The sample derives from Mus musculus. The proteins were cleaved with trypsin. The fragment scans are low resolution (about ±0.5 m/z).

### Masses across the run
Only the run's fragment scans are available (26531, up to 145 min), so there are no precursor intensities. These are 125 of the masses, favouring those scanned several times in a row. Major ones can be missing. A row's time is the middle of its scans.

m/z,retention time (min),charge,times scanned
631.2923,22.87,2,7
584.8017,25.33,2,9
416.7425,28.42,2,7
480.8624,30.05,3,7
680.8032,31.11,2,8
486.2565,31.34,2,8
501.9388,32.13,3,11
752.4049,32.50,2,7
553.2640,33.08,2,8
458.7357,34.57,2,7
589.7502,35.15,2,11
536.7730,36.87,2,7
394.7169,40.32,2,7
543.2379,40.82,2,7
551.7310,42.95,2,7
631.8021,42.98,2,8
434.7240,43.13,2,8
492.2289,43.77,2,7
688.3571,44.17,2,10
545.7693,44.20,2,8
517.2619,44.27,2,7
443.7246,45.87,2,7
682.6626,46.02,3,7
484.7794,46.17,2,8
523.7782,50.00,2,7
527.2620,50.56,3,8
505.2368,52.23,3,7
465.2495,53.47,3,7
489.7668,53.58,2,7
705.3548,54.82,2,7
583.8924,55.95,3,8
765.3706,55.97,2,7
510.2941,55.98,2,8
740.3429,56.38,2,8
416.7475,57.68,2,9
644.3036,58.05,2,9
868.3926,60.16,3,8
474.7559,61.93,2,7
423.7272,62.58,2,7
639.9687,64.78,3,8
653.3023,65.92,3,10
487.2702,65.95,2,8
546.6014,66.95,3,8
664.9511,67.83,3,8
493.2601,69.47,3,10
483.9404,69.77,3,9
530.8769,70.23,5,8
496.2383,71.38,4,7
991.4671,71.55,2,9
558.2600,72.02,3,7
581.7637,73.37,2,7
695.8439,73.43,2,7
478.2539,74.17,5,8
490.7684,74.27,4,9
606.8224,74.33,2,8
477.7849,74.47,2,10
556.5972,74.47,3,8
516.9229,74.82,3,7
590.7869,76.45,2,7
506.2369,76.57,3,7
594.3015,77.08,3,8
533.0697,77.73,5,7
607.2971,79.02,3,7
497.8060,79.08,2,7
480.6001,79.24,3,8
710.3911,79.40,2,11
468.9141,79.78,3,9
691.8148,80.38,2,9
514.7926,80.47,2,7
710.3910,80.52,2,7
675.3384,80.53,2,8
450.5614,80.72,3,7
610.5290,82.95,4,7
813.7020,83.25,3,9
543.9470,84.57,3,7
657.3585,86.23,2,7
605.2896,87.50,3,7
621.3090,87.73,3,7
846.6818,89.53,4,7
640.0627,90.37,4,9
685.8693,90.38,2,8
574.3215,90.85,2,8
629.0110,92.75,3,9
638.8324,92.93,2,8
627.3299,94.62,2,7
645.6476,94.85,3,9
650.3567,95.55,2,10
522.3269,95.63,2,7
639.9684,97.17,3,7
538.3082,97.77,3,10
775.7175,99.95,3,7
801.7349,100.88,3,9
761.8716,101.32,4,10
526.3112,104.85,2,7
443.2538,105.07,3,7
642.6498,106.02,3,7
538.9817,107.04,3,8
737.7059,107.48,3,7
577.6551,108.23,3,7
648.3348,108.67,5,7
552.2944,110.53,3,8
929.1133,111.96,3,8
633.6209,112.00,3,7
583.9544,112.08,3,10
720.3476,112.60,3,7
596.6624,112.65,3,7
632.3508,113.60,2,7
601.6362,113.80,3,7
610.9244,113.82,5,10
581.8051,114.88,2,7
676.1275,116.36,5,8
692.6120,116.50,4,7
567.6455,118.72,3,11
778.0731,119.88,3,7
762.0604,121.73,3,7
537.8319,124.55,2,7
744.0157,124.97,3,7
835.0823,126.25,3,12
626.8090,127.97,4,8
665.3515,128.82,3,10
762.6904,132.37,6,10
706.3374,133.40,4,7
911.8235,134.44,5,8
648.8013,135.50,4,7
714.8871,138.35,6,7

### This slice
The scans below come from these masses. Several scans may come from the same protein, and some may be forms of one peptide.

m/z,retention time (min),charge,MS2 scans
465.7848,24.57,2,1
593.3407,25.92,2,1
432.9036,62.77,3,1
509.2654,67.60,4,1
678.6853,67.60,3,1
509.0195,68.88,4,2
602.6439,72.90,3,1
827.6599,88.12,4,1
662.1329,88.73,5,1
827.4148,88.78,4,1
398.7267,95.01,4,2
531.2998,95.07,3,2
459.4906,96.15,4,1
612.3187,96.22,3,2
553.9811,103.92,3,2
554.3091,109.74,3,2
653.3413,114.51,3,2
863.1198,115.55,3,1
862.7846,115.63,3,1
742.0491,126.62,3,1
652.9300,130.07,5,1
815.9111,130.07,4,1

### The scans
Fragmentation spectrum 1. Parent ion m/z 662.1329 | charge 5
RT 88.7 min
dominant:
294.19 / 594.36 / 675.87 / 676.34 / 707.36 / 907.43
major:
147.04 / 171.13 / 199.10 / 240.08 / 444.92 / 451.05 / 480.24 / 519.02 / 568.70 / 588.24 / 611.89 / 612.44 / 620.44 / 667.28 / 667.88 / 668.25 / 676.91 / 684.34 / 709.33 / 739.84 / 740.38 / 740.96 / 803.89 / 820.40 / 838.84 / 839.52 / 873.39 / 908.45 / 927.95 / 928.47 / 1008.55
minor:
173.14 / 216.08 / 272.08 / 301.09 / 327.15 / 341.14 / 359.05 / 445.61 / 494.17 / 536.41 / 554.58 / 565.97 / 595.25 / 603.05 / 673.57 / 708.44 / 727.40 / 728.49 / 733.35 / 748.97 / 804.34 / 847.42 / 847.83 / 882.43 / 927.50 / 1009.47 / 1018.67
Peaks accounted for: 147.04 y1 +K; 294.19 y2 +F; 480.24 y4 +GE; 594.36 y5 +N; 707.36 y6 +L; 820.40 y7 +L; 907.43 y8 +S; 1008.55 y9 +T; 727.40 y13^2+; 519.02 b9^2+; 611.89 b11^2+ +VS; 675.87 b12^2+ +Q; 803.89 b14^2+ +QQ; 536.41 b14^3+; 847.83 b15^2+ +S; 927.95 b16^2+ +C[+57.0215]; 1018.67 b9-18; 595.25 y5 isotope; 708.44 y6 isotope; 908.45 y8 isotope; 1009.47 y9 isotope
Best hit: KGHVLFRPTVSQQQSC[+57.0215]PTC[+57.0215]STSLLNGEFK
Est. probability: 0.99

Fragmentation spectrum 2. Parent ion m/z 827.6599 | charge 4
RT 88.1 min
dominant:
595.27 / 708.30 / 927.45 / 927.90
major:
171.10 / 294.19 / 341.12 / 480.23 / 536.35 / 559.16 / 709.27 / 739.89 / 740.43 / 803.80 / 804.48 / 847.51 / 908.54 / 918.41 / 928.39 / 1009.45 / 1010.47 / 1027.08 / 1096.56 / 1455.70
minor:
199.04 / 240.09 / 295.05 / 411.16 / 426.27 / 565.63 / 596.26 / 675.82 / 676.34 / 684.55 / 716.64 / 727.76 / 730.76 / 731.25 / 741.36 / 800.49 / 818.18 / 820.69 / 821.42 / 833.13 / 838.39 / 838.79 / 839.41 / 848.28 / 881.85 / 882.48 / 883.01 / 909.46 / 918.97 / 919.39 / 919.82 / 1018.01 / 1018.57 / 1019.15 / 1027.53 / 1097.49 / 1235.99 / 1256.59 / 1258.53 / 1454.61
Relative to scan 1, this peptide measures about 0.98 Da heavier. Shared peaks include scan 1's b12^2+, b14^2+, b14^3+, b15^2+, y2, y4 and y13^2+.
Peaks accounted for: 294.19 y2 +FK; 480.23 y4 +GE; 595.27 y5 +N[+0.9840]; 708.30 y6 +L; 821.42 y7 +L; 908.54 y8 +S; 1009.45 y9 +T; 1096.56 y10 +S; 1256.59 y11 +C[+57.0215]; 1454.61 y13 +PT; 727.76 y13^2+; 675.82 b12^2+; 739.89 b13^2+ +Q; 803.80 b14^2+ +Q; 536.35 b14^3+; 847.51 b15^2+ +S; 565.63 b15^3+; 927.45 b16^2+ +C[+57.0215]; 1018.57 b9-18; 838.39 b7 or b15-18^2+; 1018.01 b18-17^2+ or b18-18^2+; 596.26 y5 isotope; 709.27 y6 isotope; 909.46 y8 isotope; 1097.49 y10 isotope
Best hit: KGHVLFRPTVSQQQSC[+57.0215]PTC[+57.0215]STSLLN[+0.9840]GEFK
Est. probability: 0.99

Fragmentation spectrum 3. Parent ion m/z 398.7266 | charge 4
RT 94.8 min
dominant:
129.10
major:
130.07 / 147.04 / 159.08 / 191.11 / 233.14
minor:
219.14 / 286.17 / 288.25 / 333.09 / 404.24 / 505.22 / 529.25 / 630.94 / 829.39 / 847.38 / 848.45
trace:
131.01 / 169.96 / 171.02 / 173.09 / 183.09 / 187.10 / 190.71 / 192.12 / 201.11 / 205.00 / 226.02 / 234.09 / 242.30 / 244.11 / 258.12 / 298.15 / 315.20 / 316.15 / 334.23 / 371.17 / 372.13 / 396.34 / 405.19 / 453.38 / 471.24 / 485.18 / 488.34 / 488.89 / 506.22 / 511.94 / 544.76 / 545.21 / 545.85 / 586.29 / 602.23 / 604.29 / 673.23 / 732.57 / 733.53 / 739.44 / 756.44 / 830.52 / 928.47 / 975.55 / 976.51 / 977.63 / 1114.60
Peaks accounted for: 147.04 y1 +K; 333.09 y2 +W; 404.24 y3 +A; 505.22 y4 +T; 604.29 y5 +V; 847.38 y7 +DK; 975.55 y8 +K; 602.23 y10^2+ +DI; 630.94 y11^2+ +G; 219.14 b2 +AF; 129.10 y1-18; 316.15 y2-17; 829.39 y7-18; 201.11 b2-18; 371.17 b4-18; 191.11 a2; 544.76 y9^2+ or b10^2+; 159.08 immonium W; 405.19 y3 isotope; 830.52 y7-18 isotope; 976.51 y8 isotope
Best hit: AFIGDIKDKVTAWK
Est. probability: 0.99

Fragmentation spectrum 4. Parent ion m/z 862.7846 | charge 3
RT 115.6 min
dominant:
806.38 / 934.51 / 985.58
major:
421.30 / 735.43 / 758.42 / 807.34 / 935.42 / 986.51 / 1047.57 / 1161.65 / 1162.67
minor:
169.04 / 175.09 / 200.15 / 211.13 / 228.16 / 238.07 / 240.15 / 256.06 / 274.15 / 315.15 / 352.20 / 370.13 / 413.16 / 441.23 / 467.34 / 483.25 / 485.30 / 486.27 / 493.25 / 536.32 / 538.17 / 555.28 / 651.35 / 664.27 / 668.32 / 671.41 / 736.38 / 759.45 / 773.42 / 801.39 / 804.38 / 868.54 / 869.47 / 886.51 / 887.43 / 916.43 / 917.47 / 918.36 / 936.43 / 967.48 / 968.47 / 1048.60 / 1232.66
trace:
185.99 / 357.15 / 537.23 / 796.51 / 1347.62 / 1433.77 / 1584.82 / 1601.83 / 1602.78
Peaks accounted for: 175.09 y1 +R; 274.15 y2 +V; 421.30 y3 +F; 536.32 y4 +D; 664.27 y5 +Q; 735.43 y6 +A; 806.38 y7 +A; 934.51 y8 +Q; 1047.57 y9 +L; 1161.65 y10 +N; 1232.66 y11 +A; 1433.77 y13 +SN; 1601.83 y15 +PA; 801.39 y15^2+; 758.42 y21^3+; 228.16 b2 +VQ; 315.15 b3 +S; 773.42 b7; 886.51 b8 +L; 985.58 b9 +V; 493.25 b9^2+; 916.43 y8-18; 1584.82 y15-17; 483.25 b4-18; 668.32 b6-18; 868.54 b8-18; 869.47 b8-17; 967.48 b9-18; 968.47 b9-17; 200.15 a2; 211.13 b2-17 or y3^2+; 917.47 y8-17 or b18-18^2+; 537.23 y4 isotope; 736.38 y6 isotope; 807.34 y7 isotope; 887.43 b8 isotope; 935.42 y8 isotope; 986.51 b9 isotope; 1048.60 y9 isotope; 1162.67 y10 isotope; 1602.78 y15 isotope
Best hit: VQSWKGSLVPASNANLQAAQDFVR
Est. probability: 0.99

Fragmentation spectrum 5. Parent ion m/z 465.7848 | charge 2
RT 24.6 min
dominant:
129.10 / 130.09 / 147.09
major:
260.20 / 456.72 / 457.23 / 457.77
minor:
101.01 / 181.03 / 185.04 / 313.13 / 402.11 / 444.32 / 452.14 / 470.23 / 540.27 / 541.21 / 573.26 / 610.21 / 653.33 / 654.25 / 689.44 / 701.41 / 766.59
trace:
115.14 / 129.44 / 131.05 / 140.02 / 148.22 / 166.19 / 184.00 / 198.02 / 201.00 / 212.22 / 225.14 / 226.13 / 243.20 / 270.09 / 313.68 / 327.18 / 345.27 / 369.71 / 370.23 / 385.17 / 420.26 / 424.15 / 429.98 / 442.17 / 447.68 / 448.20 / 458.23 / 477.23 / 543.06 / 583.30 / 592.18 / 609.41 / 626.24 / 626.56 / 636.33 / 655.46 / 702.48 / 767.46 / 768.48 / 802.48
Peaks accounted for: 147.09 y1 +K; 260.20 y2 +L; 444.32 y4 +AL; 573.26 y5 +E; 701.41 y6 +K; 802.48 y7 +T; 129.10 y1-18; 243.20 y2-17; 470.23 b4-17; 540.27 b5-18; 541.21 b5-17; 653.33 b6-18; 654.25 b6-17; 101.01 a1; 456.72 prec-18^2+; 702.48 y6 isotope
Best hit: QTKEALLK
Est. probability: 0.99

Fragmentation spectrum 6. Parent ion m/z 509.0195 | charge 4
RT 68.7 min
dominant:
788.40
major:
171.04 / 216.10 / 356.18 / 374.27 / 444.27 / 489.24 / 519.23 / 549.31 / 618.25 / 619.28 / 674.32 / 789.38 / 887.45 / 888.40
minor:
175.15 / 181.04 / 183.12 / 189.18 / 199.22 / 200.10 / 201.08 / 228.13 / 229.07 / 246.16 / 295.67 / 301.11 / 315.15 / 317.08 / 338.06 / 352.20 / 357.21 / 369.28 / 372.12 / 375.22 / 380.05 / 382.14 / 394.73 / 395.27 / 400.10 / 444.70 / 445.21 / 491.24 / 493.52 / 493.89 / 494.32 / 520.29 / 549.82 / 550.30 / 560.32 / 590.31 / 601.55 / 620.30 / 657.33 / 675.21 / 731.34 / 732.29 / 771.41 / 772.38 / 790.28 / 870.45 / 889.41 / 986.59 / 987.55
Peaks accounted for: 175.15 y1 +R; 246.16 y2 +A; 374.27 y3 +K; 489.24 y4 +D; 560.32 y5 +A; 674.32 y6 +N; 788.40 y7 +N; 394.73 y7^2+; 887.45 y8 +V; 444.27 y8^2+; 986.59 y9 +V; 493.89 y9^2+; 601.55 y11^2+ +SQ; 356.18 b3 +FAH; 519.23 b4 +Y; 618.25 b5 +V; 731.34 b6 +I; 228.13 y2-18; 657.33 y6-17; 870.45 y8-17; 491.24 a4; 590.31 a5; 619.28 b5 isotope; 732.29 b6 isotope; 789.38 y7 isotope; 888.40 y8 isotope
Best hit: FAHYVITSQVVNNADKAR
Est. probability: 0.99

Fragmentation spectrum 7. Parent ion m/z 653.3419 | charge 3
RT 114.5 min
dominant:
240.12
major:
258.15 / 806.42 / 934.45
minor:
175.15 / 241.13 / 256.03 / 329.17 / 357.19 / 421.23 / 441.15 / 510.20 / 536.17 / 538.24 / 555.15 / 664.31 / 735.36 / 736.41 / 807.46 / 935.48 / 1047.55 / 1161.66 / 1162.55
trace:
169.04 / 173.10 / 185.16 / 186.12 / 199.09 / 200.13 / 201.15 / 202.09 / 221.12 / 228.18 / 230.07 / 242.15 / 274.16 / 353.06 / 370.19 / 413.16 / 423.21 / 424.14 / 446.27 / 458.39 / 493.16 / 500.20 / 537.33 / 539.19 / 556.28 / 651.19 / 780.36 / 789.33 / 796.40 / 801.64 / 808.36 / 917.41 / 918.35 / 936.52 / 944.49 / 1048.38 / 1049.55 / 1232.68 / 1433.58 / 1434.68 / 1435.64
Relative to scan 4, this peptide measures about 628.33 Da lighter. Shared peaks include that scan's y6, y7, y8, y9, y10, y11, y13 and y15^2+. Moved by the same mass: scan 4's b8 to 258.15 (b3 here), b9 to 357.19 (b4 here).
Peaks accounted for: 175.15 y1 +R; 274.16 y2 +V; 421.23 y3 +F; 536.17 y4 +D; 664.31 y5 +Q; 735.36 y6 +A; 806.42 y7 +A; 934.45 y8 +Q; 1047.55 y9 +L; 1161.66 y10 +N; 1232.68 y11 +A; 1433.58 y13 +SN; 801.64 y15^2+ +PA; 258.15 b3 +GSL; 357.19 b4 +V; 789.33 y7-17; 917.41 y8-17; 240.12 b3-18; 780.36 b9-17; 230.07 a3; 329.17 a4; 736.41 y6 isotope; 807.46 y7 isotope; 918.35 y8-17 isotope; 935.48 y8 isotope; 1048.38 y9 isotope; 1434.68 y13 isotope
Best hit: GSLVPASNANLQAAQDFVR
Est. probability: 0.99

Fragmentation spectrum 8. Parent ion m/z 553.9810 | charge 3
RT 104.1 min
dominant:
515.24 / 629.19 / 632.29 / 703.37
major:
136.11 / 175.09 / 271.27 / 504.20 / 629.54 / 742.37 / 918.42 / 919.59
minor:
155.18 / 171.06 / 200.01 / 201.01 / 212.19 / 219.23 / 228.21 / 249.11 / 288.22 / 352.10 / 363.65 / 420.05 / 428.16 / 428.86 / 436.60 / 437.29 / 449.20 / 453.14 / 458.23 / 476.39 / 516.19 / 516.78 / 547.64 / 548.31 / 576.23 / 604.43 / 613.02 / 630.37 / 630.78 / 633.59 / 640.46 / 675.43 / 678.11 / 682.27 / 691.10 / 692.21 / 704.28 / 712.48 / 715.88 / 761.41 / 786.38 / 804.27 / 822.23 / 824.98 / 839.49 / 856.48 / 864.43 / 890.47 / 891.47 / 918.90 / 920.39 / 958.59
Peaks accounted for: 175.09 y1 +R; 458.23 y4 +GLL; 515.24 y5 +G; 629.19 y6 +N; 742.37 y7 +L; 856.48 y8 +N; 428.86 y8^2+; 504.20 b4; 632.29 b6 +AG; 703.37 b7 +A; 352.10 b7^2+; 918.42 b9 +TN; 786.38 b8-18; 288.22 y2 or b5^2+; 704.28 b7 isotope
Best hit: RFSLAGATNLNGGLLR
Est. probability: 0.99

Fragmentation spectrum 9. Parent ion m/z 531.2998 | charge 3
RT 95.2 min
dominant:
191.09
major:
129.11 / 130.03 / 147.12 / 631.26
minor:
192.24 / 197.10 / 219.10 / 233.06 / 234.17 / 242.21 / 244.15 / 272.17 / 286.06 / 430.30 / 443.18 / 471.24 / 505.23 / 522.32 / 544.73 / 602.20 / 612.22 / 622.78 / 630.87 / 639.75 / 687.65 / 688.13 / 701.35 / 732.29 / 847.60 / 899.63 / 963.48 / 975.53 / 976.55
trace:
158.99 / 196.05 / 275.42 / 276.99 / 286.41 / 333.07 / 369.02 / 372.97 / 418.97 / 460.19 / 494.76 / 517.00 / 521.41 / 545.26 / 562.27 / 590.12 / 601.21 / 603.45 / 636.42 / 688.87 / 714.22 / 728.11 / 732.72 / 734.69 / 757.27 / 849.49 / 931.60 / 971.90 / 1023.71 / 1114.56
Same neutral mass as scan 3, at another charge and at about the same time. Recurring here: that scan's b2, y1, y2, y4, y7, y8, y10^2+ and y11^2+.
Peaks accounted for: 147.12 y1 +K; 333.07 y2 +W; 505.23 y4 +TA; 732.29 y6 +KV; 847.60 y7 +D; 975.53 y8 +K; 545.26 y9^2+ +I; 602.20 y10^2+ +D; 631.26 y11^2+ +G; 687.65 y12^2+ +I; 219.10 b2 +AF; 494.76 b9^2+; 129.11 y1-18; 191.09 a2; 158.99 immonium W
Best hit: AFIGDIKDKVTAWK
Est. probability: 0.99

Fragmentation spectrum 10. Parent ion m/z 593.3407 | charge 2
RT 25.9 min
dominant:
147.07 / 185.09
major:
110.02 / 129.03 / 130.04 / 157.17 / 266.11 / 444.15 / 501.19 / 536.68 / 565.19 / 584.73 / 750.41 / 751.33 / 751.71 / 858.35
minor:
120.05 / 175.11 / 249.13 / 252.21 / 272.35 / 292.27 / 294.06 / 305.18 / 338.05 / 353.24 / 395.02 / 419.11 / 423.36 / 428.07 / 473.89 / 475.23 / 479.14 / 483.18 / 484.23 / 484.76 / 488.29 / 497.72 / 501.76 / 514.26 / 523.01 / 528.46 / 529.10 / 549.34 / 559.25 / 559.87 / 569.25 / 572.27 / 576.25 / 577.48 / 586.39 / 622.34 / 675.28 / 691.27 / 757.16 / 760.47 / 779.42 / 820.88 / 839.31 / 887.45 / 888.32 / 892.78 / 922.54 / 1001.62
Peaks accounted for: 147.07 y1 +K; 294.06 y2 +F; 395.02 y3 +T; 622.34 y5 +LN; 750.41 y6 +K; 887.45 y7 +H; 444.15 y7^2+; 1001.62 y8 +N; 501.19 y8^2+; 536.68 y9^2+ +A; 185.09 b2 +IA; 129.03 y1-18; 419.11 b4-17; 157.17 a2; 584.73 prec-18^2+; 110.02 immonium H; 120.05 immonium F
Best hit: IANHKLNTFK
Est. probability: 0.99

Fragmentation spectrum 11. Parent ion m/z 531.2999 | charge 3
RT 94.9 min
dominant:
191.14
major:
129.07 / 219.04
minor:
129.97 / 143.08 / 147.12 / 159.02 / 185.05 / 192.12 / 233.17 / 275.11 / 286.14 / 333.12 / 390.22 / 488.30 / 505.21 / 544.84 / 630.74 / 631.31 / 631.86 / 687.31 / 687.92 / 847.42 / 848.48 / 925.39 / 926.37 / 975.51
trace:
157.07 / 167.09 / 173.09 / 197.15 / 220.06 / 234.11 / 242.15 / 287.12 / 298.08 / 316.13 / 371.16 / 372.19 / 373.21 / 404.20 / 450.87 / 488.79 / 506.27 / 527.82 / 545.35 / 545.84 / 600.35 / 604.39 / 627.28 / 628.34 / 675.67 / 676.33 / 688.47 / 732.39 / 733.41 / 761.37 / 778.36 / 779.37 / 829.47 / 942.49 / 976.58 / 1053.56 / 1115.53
The same precursor as scan 9 and at about the same time. Shared peaks include scan 9's y1, y2, y4, y6, y7, y8, y11^2+ and y12^2+.
Peaks accounted for: 147.12 y1 +K; 333.12 y2 +W; 404.20 y3 +A; 505.21 y4 +T; 604.39 y5 +V; 732.39 y6 +K; 847.42 y7 +D; 975.51 y8 +K; 488.30 y8^2+; 631.31 y11^2+ +GDI; 687.31 y12^2+ +I; 761.37 y13^2+ +F; 219.04 b2 +AF; 373.21 b7^2+; 129.07 y1-18; 316.13 y2-17; 829.47 y7-18; 371.16 b4-18; 191.14 a2; 167.09 y2^2+ or b3^2+; 159.02 immonium W; 506.27 y4 isotope; 733.41 y6 isotope; 976.58 y8 isotope
Best hit: AFIGDIKDKVTAWK
Est. probability: 0.99

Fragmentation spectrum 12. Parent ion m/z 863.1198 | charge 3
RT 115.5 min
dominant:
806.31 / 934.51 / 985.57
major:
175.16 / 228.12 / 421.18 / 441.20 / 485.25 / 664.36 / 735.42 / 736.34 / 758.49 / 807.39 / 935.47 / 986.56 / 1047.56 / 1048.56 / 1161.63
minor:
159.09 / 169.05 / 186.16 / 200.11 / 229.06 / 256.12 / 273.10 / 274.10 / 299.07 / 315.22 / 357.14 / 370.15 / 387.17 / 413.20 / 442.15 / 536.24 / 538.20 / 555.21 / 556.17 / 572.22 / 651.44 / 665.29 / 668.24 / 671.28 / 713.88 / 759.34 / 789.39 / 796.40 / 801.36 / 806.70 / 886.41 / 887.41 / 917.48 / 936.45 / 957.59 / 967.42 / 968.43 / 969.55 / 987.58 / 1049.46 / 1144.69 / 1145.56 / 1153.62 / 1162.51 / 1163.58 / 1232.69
Peaks accounted for: 175.16 y1 +R; 274.10 y2 +V; 421.18 y3 +F; 536.24 y4 +D; 664.36 y5 +Q; 735.42 y6 +A; 806.31 y7 +A; 934.51 y8 +Q; 1047.56 y9 +L; 1161.63 y10 +N; 1232.69 y11 +A; 801.36 y15^2+; 758.49 y21^3+; 228.12 b2 +VQ; 315.22 b3 +S; 387.17 b7^2+; 886.41 b8 +L; 985.57 b9 +V; 1153.62 b11 +PA; 789.39 y7-17; 200.11 a2; 957.59 a9; 917.48 y8-17 or b18-18^2+; 159.09 immonium W; 736.34 y6 isotope; 935.47 y8 isotope; 986.56 b9 isotope; 1048.56 y9 isotope; 1162.51 y10 isotope
Best hit: VQSWKGSLVPASNANLQAAQDFVR with an M+1 precursor
Est. probability: 0.99

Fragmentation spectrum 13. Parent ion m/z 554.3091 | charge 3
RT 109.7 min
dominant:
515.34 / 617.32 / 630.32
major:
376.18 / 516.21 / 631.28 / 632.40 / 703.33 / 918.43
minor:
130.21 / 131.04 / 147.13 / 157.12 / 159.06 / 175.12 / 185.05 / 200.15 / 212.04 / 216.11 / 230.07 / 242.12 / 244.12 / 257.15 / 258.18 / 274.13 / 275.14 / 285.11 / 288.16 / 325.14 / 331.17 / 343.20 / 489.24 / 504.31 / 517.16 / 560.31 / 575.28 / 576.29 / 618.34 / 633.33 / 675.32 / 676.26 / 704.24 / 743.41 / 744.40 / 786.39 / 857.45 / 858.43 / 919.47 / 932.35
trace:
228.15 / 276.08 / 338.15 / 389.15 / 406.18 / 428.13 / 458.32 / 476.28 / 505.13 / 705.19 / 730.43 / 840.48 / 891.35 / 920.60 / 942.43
Relative to scan 8, the neutral mass is about 0.98 Da heavier. Recurring here: that scan's b4, b6, b7, b9, y1, y4 and y5.
Peaks accounted for: 175.12 y1 +R; 288.16 y2 +L; 458.32 y4 +GL; 515.34 y5 +G; 630.32 y6 +N[+0.9840]; 743.41 y7 +L; 857.45 y8 +N; 504.31 b4; 575.28 b5 +A; 632.40 b6 +G; 703.33 b7 +A; 918.43 b9 +TN; 157.12 y1-18; 786.39 b8-18; 476.28 a4; 675.32 a7; 505.13 b4 isotope; 576.29 b5 isotope; 631.28 y6 isotope; 633.33 b6 isotope; 704.24 b7 isotope; 744.40 y7 isotope; 858.43 y8 isotope; 919.47 b9 isotope
Best hit: RFSLAGATNLN[+0.9840]GGLLR
Est. probability: 0.99

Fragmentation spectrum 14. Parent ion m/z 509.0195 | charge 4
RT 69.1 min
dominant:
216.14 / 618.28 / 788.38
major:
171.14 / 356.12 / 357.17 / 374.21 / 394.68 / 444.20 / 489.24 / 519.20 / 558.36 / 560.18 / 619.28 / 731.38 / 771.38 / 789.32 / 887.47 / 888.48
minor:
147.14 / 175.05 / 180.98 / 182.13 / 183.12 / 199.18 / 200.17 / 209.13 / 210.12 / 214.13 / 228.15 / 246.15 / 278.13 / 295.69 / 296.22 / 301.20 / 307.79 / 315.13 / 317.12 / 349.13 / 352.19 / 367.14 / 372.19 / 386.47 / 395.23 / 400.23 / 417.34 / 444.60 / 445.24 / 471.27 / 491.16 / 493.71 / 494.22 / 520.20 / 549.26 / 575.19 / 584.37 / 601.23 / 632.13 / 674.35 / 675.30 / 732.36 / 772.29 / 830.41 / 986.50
Same precursor as scan 6 and at about the same time. The peaks in common include that scan's y5, y6, y7, y7^2+, y8, y8^2+, y9 and y9^2+.
Peaks accounted for: 175.05 y1 +R; 246.15 y2 +A; 374.21 y3 +K; 489.24 y4 +D; 560.18 y5 +A; 674.35 y6 +N; 788.38 y7 +N; 394.68 y7^2+; 887.47 y8 +V; 444.20 y8^2+; 986.50 y9 +V; 494.22 y9^2+; 356.12 b3 +FAH; 519.20 b4 +Y; 618.28 b5 +V; 731.38 b6 +I; 228.15 y2-18; 471.27 y4-18; 771.38 y7-17; 491.16 a4; 601.23 y11^2+ or b5-17; 830.41 b15^2+ or y15-18^2+; 520.20 b4 isotope; 675.30 y6 isotope; 789.32 y7 isotope
Best hit: FAHYVITSQVVNNADKAR
Est. probability: 0.99

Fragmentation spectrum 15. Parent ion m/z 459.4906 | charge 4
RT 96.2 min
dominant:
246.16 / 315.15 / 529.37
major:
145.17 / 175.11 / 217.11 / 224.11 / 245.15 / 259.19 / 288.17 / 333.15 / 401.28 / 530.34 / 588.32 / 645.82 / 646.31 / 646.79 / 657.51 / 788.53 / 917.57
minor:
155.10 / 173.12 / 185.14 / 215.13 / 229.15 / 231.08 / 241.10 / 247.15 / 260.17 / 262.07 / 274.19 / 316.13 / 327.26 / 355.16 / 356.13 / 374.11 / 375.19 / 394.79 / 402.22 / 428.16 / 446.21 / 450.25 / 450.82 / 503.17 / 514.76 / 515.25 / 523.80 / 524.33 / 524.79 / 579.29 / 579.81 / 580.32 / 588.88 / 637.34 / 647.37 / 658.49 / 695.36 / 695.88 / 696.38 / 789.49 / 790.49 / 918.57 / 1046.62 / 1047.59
Peaks accounted for: 175.11 y1 +R; 288.17 y2 +L; 401.28 y3 +L; 529.37 y4 +K; 657.51 y5 +K; 788.53 y6 +M; 394.79 y6^2+; 917.57 y7 +E; 1046.62 y8 +E; 523.80 y8^2+; 588.32 y9^2+ +E; 645.82 y10^2+ +D; 695.36 y11^2+ +V; 173.12 b2 +AT; 333.15 b3 +C[+57.0215]; 446.21 b4 +L; 155.10 b2-18; 315.15 b3-18; 428.16 b4-18; 145.17 a2; 402.22 y3 isotope; 530.34 y4 isotope; 658.49 y5 isotope; 789.49 y6 isotope; 918.57 y7 isotope; 1047.59 y8 isotope
Best hit: ATC[+57.0215]LVDEEEMKKLLR
Est. probability: 0.99

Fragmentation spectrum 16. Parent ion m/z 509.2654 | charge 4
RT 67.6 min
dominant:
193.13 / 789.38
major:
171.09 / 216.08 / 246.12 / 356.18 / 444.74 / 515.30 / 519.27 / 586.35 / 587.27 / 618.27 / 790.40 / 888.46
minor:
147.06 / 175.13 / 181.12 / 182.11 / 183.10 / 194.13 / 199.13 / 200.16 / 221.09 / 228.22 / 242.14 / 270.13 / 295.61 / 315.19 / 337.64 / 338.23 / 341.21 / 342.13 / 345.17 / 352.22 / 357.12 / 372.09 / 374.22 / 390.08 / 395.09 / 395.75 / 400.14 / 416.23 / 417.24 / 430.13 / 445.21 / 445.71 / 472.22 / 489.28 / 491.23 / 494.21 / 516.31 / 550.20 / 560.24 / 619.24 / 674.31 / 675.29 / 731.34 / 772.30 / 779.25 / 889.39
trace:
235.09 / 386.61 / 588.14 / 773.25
Compared with scan 6, this peptide measures about 0.98 Da heavier. Shared peaks include that scan's y1, y2, y3, y4, y5, y6, y8^2+ and y9^2+.
Peaks accounted for: 175.13 y1 +R; 246.12 y2 +A; 374.22 y3 +K; 489.28 y4 +D; 560.24 y5 +A; 674.31 y6 +N; 337.64 y6^2+; 789.38 y7 +N[+0.9840]; 888.46 y8 +V; 444.74 y8^2+; 494.21 y9^2+ +V; 356.18 b3 +FAH; 519.27 b4 +Y; 618.27 b5 +V; 731.34 b6 +I; 472.22 y4-17; 772.30 y7-17; 515.30 b9-18^2+; 491.23 a4; 773.25 y7-17 isotope; 790.40 y7 isotope
Best hit: FAHYVITSQVVN[+0.9840]NADKAR
Est. probability: 0.75
Not ruled out: FAHYVITSQVVNN[+0.9840]ADKAR (0.20)
The doubt is over which residue is modified.

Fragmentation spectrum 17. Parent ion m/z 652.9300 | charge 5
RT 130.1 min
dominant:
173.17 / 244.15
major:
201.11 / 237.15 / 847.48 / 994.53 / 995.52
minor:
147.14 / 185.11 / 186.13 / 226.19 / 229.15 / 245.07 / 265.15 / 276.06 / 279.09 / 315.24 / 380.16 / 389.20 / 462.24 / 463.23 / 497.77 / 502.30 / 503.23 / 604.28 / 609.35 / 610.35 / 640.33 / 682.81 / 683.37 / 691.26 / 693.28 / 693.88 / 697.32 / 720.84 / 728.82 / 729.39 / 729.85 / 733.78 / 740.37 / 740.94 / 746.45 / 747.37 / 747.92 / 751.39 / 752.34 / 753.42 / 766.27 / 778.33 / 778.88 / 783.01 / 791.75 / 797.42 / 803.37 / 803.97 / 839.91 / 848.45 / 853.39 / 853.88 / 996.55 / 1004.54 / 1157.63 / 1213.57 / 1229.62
Peaks accounted for: 147.14 y1 +K; 244.15 y2 +P; 315.24 y3 +A; 462.24 y4 +F; 609.35 y5 +F; 746.45 y6 +H; 847.48 y7 +T; 994.53 y8 +F; 497.77 y8^2+; 1157.63 y9 +Y; 778.33 y13^2+; 201.11 b2 +VT; 682.81 b11^2+; 740.37 b12^2+ +D; 853.39 b14^2+ +LL; 226.19 y2-18; 173.17 a2
Best hit: VTYDVNRDKLC[+57.0215]DLLVANNYFTHFFAPK
Est. probability: 0.99

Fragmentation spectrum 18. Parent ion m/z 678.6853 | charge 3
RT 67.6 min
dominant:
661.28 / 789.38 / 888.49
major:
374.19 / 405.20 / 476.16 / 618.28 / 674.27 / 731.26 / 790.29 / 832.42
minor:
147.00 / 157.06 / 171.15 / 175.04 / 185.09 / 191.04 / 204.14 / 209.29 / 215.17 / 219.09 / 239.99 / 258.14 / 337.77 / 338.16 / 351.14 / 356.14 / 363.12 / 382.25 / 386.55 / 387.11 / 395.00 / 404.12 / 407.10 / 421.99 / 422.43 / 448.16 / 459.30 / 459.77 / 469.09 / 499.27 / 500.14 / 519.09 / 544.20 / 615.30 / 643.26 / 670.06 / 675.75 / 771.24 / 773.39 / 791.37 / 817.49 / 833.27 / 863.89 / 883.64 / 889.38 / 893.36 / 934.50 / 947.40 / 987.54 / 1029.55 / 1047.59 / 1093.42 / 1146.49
Relative to scan 6, the neutral mass is about 0.99 Da heavier. Recurring here: that scan's b3, b5, b6, y1, y3 and y6.
Peaks accounted for: 175.04 y1 +R; 374.19 y3 +KA; 674.27 y6 +NAD; 337.77 y6^2+; 789.38 y7 +N[+0.9840]; 888.49 y8 +V; 987.54 y9 +V; 219.09 b2 +FA; 356.14 b3 +H; 618.28 b5 +YV; 731.26 b6 +I; 832.42 b7 +T; 1047.59 b9 +SQ; 1146.49 b10 +V; 773.39 b14^2+; 157.06 y1-18; 338.16 b3-18; 191.04 a2; 790.29 y7 isotope; 833.27 b7 isotope; 889.38 y8 isotope
Best hit: FAHYVITSQVVN[+0.9840]NADKAR
Est. probability: 0.98

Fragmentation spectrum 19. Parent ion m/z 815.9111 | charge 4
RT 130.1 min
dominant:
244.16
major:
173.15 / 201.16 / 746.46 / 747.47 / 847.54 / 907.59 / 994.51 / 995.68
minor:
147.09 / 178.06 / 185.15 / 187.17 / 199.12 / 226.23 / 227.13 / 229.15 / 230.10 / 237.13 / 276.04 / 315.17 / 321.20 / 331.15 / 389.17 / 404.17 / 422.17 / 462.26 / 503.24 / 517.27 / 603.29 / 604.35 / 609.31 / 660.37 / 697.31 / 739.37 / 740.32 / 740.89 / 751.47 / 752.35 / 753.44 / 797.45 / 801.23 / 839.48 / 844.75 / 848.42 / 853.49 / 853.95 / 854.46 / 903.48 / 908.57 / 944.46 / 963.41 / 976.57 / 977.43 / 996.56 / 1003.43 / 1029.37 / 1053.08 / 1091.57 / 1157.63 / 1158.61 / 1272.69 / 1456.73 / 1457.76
Same neutral mass as scan 17, at another charge and at about the same time. Shared peaks include that scan's y2, y3, y4, y5, y6, y7, y8 and y9.
Peaks accounted for: 147.09 y1 +K; 244.16 y2 +P; 315.17 y3 +A; 462.26 y4 +F; 609.31 y5 +F; 746.46 y6 +H; 847.54 y7 +T; 994.51 y8 +F; 1157.63 y9 +Y; 1456.73 y12 +ANN; 1029.37 y17^2+; 201.16 b2 +VT; 963.41 b8; 1091.57 b9 +K; 603.29 b10^2+ +L; 740.32 b12^2+ +C[+57.0215]D; 853.49 b14^2+ +LL; 995.68 b17^2+ +VAN; 226.23 y2-18; 173.15 a2; 1457.76 y12 isotope
Best hit: VTYDVNRDKLC[+57.0215]DLLVANNYFTHFFAPK
Est. probability: 0.99

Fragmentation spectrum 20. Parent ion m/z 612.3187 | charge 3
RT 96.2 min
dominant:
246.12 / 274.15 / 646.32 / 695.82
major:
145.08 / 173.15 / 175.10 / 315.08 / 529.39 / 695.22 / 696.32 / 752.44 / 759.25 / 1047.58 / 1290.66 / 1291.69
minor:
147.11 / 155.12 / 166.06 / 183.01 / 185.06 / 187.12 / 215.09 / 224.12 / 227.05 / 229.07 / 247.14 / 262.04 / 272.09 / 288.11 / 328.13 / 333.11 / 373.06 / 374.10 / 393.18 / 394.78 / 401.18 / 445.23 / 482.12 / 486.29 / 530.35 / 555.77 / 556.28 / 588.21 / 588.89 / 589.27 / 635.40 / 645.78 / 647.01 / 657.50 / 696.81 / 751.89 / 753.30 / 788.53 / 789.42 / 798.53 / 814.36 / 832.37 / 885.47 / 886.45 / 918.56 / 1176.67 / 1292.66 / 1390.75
Same neutral mass as scan 15, in a different charge state and at about the same time. Shared peaks include scan 15's y3, y4, y5, y6, y6^2+, y9^2+, y10^2+ and y11^2+.
Peaks accounted for: 175.10 y1 +R; 288.11 y2 +L; 401.18 y3 +L; 529.39 y4 +K; 657.50 y5 +K; 788.53 y6 +M; 394.78 y6^2+; 588.21 y9^2+ +EEE; 1290.66 y10 +D; 646.32 y10^2+; 695.82 y11^2+ +V; 751.89 y12^2+ +L; 832.37 y13^2+ +C[+57.0215]; 173.15 b2 +AT; 333.11 b3 +C[+57.0215]; 789.42 b7; 1047.58 b9 +EE; 155.12 b2-18; 315.08 b3-18; 145.08 a2
Best hit: ATC[+57.0215]LVDEEEMKKLLR
Est. probability: 0.99

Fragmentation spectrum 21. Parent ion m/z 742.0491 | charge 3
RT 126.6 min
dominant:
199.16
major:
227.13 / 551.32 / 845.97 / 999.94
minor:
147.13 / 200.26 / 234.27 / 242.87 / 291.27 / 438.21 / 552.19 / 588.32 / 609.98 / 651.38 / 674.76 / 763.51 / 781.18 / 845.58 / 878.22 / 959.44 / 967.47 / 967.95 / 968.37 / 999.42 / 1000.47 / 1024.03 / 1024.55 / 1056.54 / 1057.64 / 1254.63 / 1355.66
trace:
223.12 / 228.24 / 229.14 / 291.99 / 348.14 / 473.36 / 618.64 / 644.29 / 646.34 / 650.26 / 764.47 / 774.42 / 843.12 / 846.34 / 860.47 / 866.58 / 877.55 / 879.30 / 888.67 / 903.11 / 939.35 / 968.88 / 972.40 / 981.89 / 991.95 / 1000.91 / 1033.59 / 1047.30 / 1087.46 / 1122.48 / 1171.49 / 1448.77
Peaks accounted for: 147.13 y1 +K; 234.27 y2 +S; 291.27 y3 +G; 438.21 y4 +F; 551.32 y5 +L; 650.26 y6 +V; 763.51 y7 +L; 1254.63 y11; 877.55 y15^2+; 999.94 y17^2+ +ED; 227.13 b2 +IL; 774.42 b6; 967.95 b16^2+; 860.47 y8-18; 199.16 a2; 552.19 y5 isotope; 764.47 y7 isotope
Best hit: ILEDM[+15.9949]RPVDNFDLVLFGSK
Est. probability: 0.99

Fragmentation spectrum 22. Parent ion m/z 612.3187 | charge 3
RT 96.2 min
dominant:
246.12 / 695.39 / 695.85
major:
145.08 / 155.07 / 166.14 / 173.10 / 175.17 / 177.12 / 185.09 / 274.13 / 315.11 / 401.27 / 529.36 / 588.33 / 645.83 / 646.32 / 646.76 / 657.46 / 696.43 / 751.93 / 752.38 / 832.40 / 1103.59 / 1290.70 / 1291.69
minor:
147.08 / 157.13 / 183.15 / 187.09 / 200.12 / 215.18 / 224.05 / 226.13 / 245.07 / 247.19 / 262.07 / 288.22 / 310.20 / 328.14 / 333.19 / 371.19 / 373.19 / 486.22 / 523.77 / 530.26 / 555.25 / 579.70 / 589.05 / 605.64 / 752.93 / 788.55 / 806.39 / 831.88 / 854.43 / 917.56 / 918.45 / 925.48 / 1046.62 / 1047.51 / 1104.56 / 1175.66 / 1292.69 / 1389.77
The same precursor as scan 20 and at about the same time. Recurring here: scan 20's y5, y6, y9^2+, y10, y10^2+, y11^2+, y12^2+ and y13^2+.
Peaks accounted for: 175.17 y1 +R; 288.22 y2 +L; 401.27 y3 +L; 529.36 y4 +K; 657.46 y5 +K; 788.55 y6 +M; 917.56 y7 +E; 1046.62 y8 +E; 523.77 y8^2+; 1175.66 y9 +E; 588.33 y9^2+; 1290.70 y10 +D; 645.83 y10^2+; 1389.77 y11 +V; 695.39 y11^2+; 752.38 y12^2+ +L; 832.40 y13^2+ +C[+57.0215]; 555.25 y13^3+; 173.10 b2 +AT; 333.19 b3 +C[+57.0215]; 157.13 y1-18; 155.07 b2-18; 315.11 b3-18; 145.08 a2; 530.26 y4 isotope; 1291.69 y10 isotope
Best hit: ATC[+57.0215]LVDEEEMKKLLR
Est. probability: 0.99

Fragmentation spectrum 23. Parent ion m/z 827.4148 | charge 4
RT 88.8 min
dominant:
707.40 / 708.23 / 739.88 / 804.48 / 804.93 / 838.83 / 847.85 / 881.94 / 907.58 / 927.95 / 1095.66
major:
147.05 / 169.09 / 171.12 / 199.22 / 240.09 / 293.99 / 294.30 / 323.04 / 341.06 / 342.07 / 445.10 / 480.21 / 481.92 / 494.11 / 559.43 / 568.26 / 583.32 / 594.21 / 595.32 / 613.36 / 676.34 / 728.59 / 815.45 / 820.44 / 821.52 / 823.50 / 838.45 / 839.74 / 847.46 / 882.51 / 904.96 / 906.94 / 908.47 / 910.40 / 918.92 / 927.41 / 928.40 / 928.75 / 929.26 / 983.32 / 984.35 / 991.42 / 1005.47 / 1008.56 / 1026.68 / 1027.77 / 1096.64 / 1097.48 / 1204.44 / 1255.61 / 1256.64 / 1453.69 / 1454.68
Same neutral mass as scan 1, in a different charge state and at about the same time. The peaks in common include scan 1's y1, y2, y4, y5, y6, y7, y8 and y9.
Peaks accounted for: 147.05 y1 +K; 293.99 y2 +F; 480.21 y4 +GE; 594.21 y5 +N; 707.40 y6 +L; 820.44 y7 +L; 907.58 y8 +S; 1008.56 y9 +T; 1095.66 y10 +S; 1255.61 y11 +C[+57.0215]; 1453.69 y13 +PT; 838.45 b7; 739.88 b13^2+; 847.85 b15^2+ +QS; 927.95 b16^2+ +C[+57.0215]; 1026.68 b18^2+ +PT; 908.47 y8 isotope; 1096.64 y10 isotope; 1256.64 y11 isotope
Best hit: KGHVLFRPTVSQQQSC[+57.0215]PTC[+57.0215]STSLLNGEFK
Est. probability: 0.99

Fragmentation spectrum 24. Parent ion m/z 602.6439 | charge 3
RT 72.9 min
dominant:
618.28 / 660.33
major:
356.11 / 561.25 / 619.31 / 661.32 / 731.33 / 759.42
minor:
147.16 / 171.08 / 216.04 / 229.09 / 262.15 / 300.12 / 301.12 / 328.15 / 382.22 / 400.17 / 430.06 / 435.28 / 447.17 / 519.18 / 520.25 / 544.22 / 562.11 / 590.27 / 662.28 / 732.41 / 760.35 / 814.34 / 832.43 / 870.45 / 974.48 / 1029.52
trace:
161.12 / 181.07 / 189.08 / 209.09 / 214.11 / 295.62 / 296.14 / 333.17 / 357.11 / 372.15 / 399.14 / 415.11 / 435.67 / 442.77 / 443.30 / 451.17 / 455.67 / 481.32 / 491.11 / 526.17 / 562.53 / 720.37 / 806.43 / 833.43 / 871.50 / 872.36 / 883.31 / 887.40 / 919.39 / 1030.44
Compared with scan 6, the neutral mass is about 227.14 Da lighter. The peaks in common include scan 6's b3, b4, b5 and b6. Moved by the same mass: that scan's y3 to 147.16 (y1 here), y4 to 262.15 (y2 here), y5 to 333.17 (y3 here), y6 to 447.17 (y4 here), y7 to 561.25 (y5 here).
Peaks accounted for: 147.16 y1 +K; 262.15 y2 +D; 333.17 y3 +A; 447.17 y4 +N; 561.25 y5 +N; 660.33 y6 +V; 759.42 y7 +V; 887.40 y8 +Q; 974.48 y9 +S; 356.11 b3 +FAH; 519.18 b4 +Y; 618.28 b5 +V; 731.33 b6 +I; 832.43 b7 +T; 919.39 b8 +S; 544.22 y5-17; 870.45 y8-17; 814.34 b7-18; 451.17 b8-18^2+; 1029.52 b9-18; 328.15 a3; 590.27 a5; 357.11 b3 isotope; 562.11 y5 isotope; 619.31 b5 isotope; 661.32 y6 isotope; 732.41 b6 isotope; 760.35 y7 isotope
Best hit: FAHYVITSQVVNNADK
Est. probability: 0.99

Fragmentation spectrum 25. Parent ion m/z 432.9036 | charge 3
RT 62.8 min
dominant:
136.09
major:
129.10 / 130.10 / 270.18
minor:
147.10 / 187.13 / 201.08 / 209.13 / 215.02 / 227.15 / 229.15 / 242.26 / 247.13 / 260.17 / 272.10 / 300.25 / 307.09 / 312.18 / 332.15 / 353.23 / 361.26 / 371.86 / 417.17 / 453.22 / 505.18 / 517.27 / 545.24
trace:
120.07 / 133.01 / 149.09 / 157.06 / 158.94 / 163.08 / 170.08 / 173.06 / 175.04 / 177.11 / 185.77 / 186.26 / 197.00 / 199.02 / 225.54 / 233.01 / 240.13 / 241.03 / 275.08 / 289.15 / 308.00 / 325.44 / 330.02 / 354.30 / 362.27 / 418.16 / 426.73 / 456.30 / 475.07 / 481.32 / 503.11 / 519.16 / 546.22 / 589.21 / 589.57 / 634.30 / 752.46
Peaks accounted for: 147.10 y1 +K; 260.17 y2 +I; 361.26 y3 +T; 752.46 y6 +YDI; 270.18 b2 +RL; 417.17 b3 +M[+15.9949]; 209.13 b3^2+; 545.24 b4 +Q; 456.30 y4-18; 517.27 a4; 129.10 a1 or y1-18; 242.26 a2 or y2-18; 136.09 immonium Y; 362.27 y3 isotope; 418.16 b3 isotope; 546.22 b4 isotope
Best hit: RLM[+15.9949]QYDITIK
Est. probability: 0.99

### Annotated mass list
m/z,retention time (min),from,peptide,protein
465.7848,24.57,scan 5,QTKEALLK,Itih1
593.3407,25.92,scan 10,IANHKLNTFK,Itih1
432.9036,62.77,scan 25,RLM[+15.9949]QYDITIK,Itih1
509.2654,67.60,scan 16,FAHYVITSQVVN[+0.9840]NADKAR (site uncertain),Itih1
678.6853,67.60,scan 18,FAHYVITSQVVN[+0.9840]NADKAR,Itih1
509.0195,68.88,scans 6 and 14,FAHYVITSQVVNNADKAR,Itih1
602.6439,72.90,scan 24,FAHYVITSQVVNNADK,Itih1
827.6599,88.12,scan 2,KGHVLFRPTVSQQQSC[+57.0215]PTC[+57.0215]STSLLN[+0.9840]GEFK,Itih1
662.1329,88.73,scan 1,KGHVLFRPTVSQQQSC[+57.0215]PTC[+57.0215]STSLLNGEFK,Itih1
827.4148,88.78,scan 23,KGHVLFRPTVSQQQSC[+57.0215]PTC[+57.0215]STSLLNGEFK,Itih1
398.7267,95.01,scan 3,AFIGDIKDKVTAWK,Itih1
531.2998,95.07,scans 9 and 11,AFIGDIKDKVTAWK,Itih1
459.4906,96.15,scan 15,ATC[+57.0215]LVDEEEMKKLLR,Itih1
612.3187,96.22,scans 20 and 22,ATC[+57.0215]LVDEEEMKKLLR,Itih1
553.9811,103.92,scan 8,RFSLAGATNLNGGLLR,Itih1
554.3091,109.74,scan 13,RFSLAGATNLN[+0.9840]GGLLR,Itih1
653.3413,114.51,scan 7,GSLVPASNANLQAAQDFVR,Itih1
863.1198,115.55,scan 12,VQSWKGSLVPASNANLQAAQDFVR with an M+1 precursor,Itih1
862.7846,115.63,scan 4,VQSWKGSLVPASNANLQAAQDFVR,Itih1
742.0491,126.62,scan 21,ILEDM[+15.9949]RPVDNFDLVLFGSK,Itih1
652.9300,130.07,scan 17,VTYDVNRDKLC[+57.0215]DLLVANNYFTHFFAPK,Itih1
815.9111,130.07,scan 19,VTYDVNRDKLC[+57.0215]DLLVANNYFTHFFAPK,Itih1

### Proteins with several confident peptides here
- Scans 1, 2, 3, 4, 5, 6, 7, 8, 9, 10, 11, 12, 13, 14, 15, 16, 17, 18, 19, 20, 21, 22, 23, 24 and 25: 13 peptides of Inter-alpha-trypsin inhibitor heavy chain H1 (Itih1, Q61702). These scans cover residues 63-80, 105-118, 168-177, 226-281, 307-373, 512-521 and 535-549 of its 907 residues.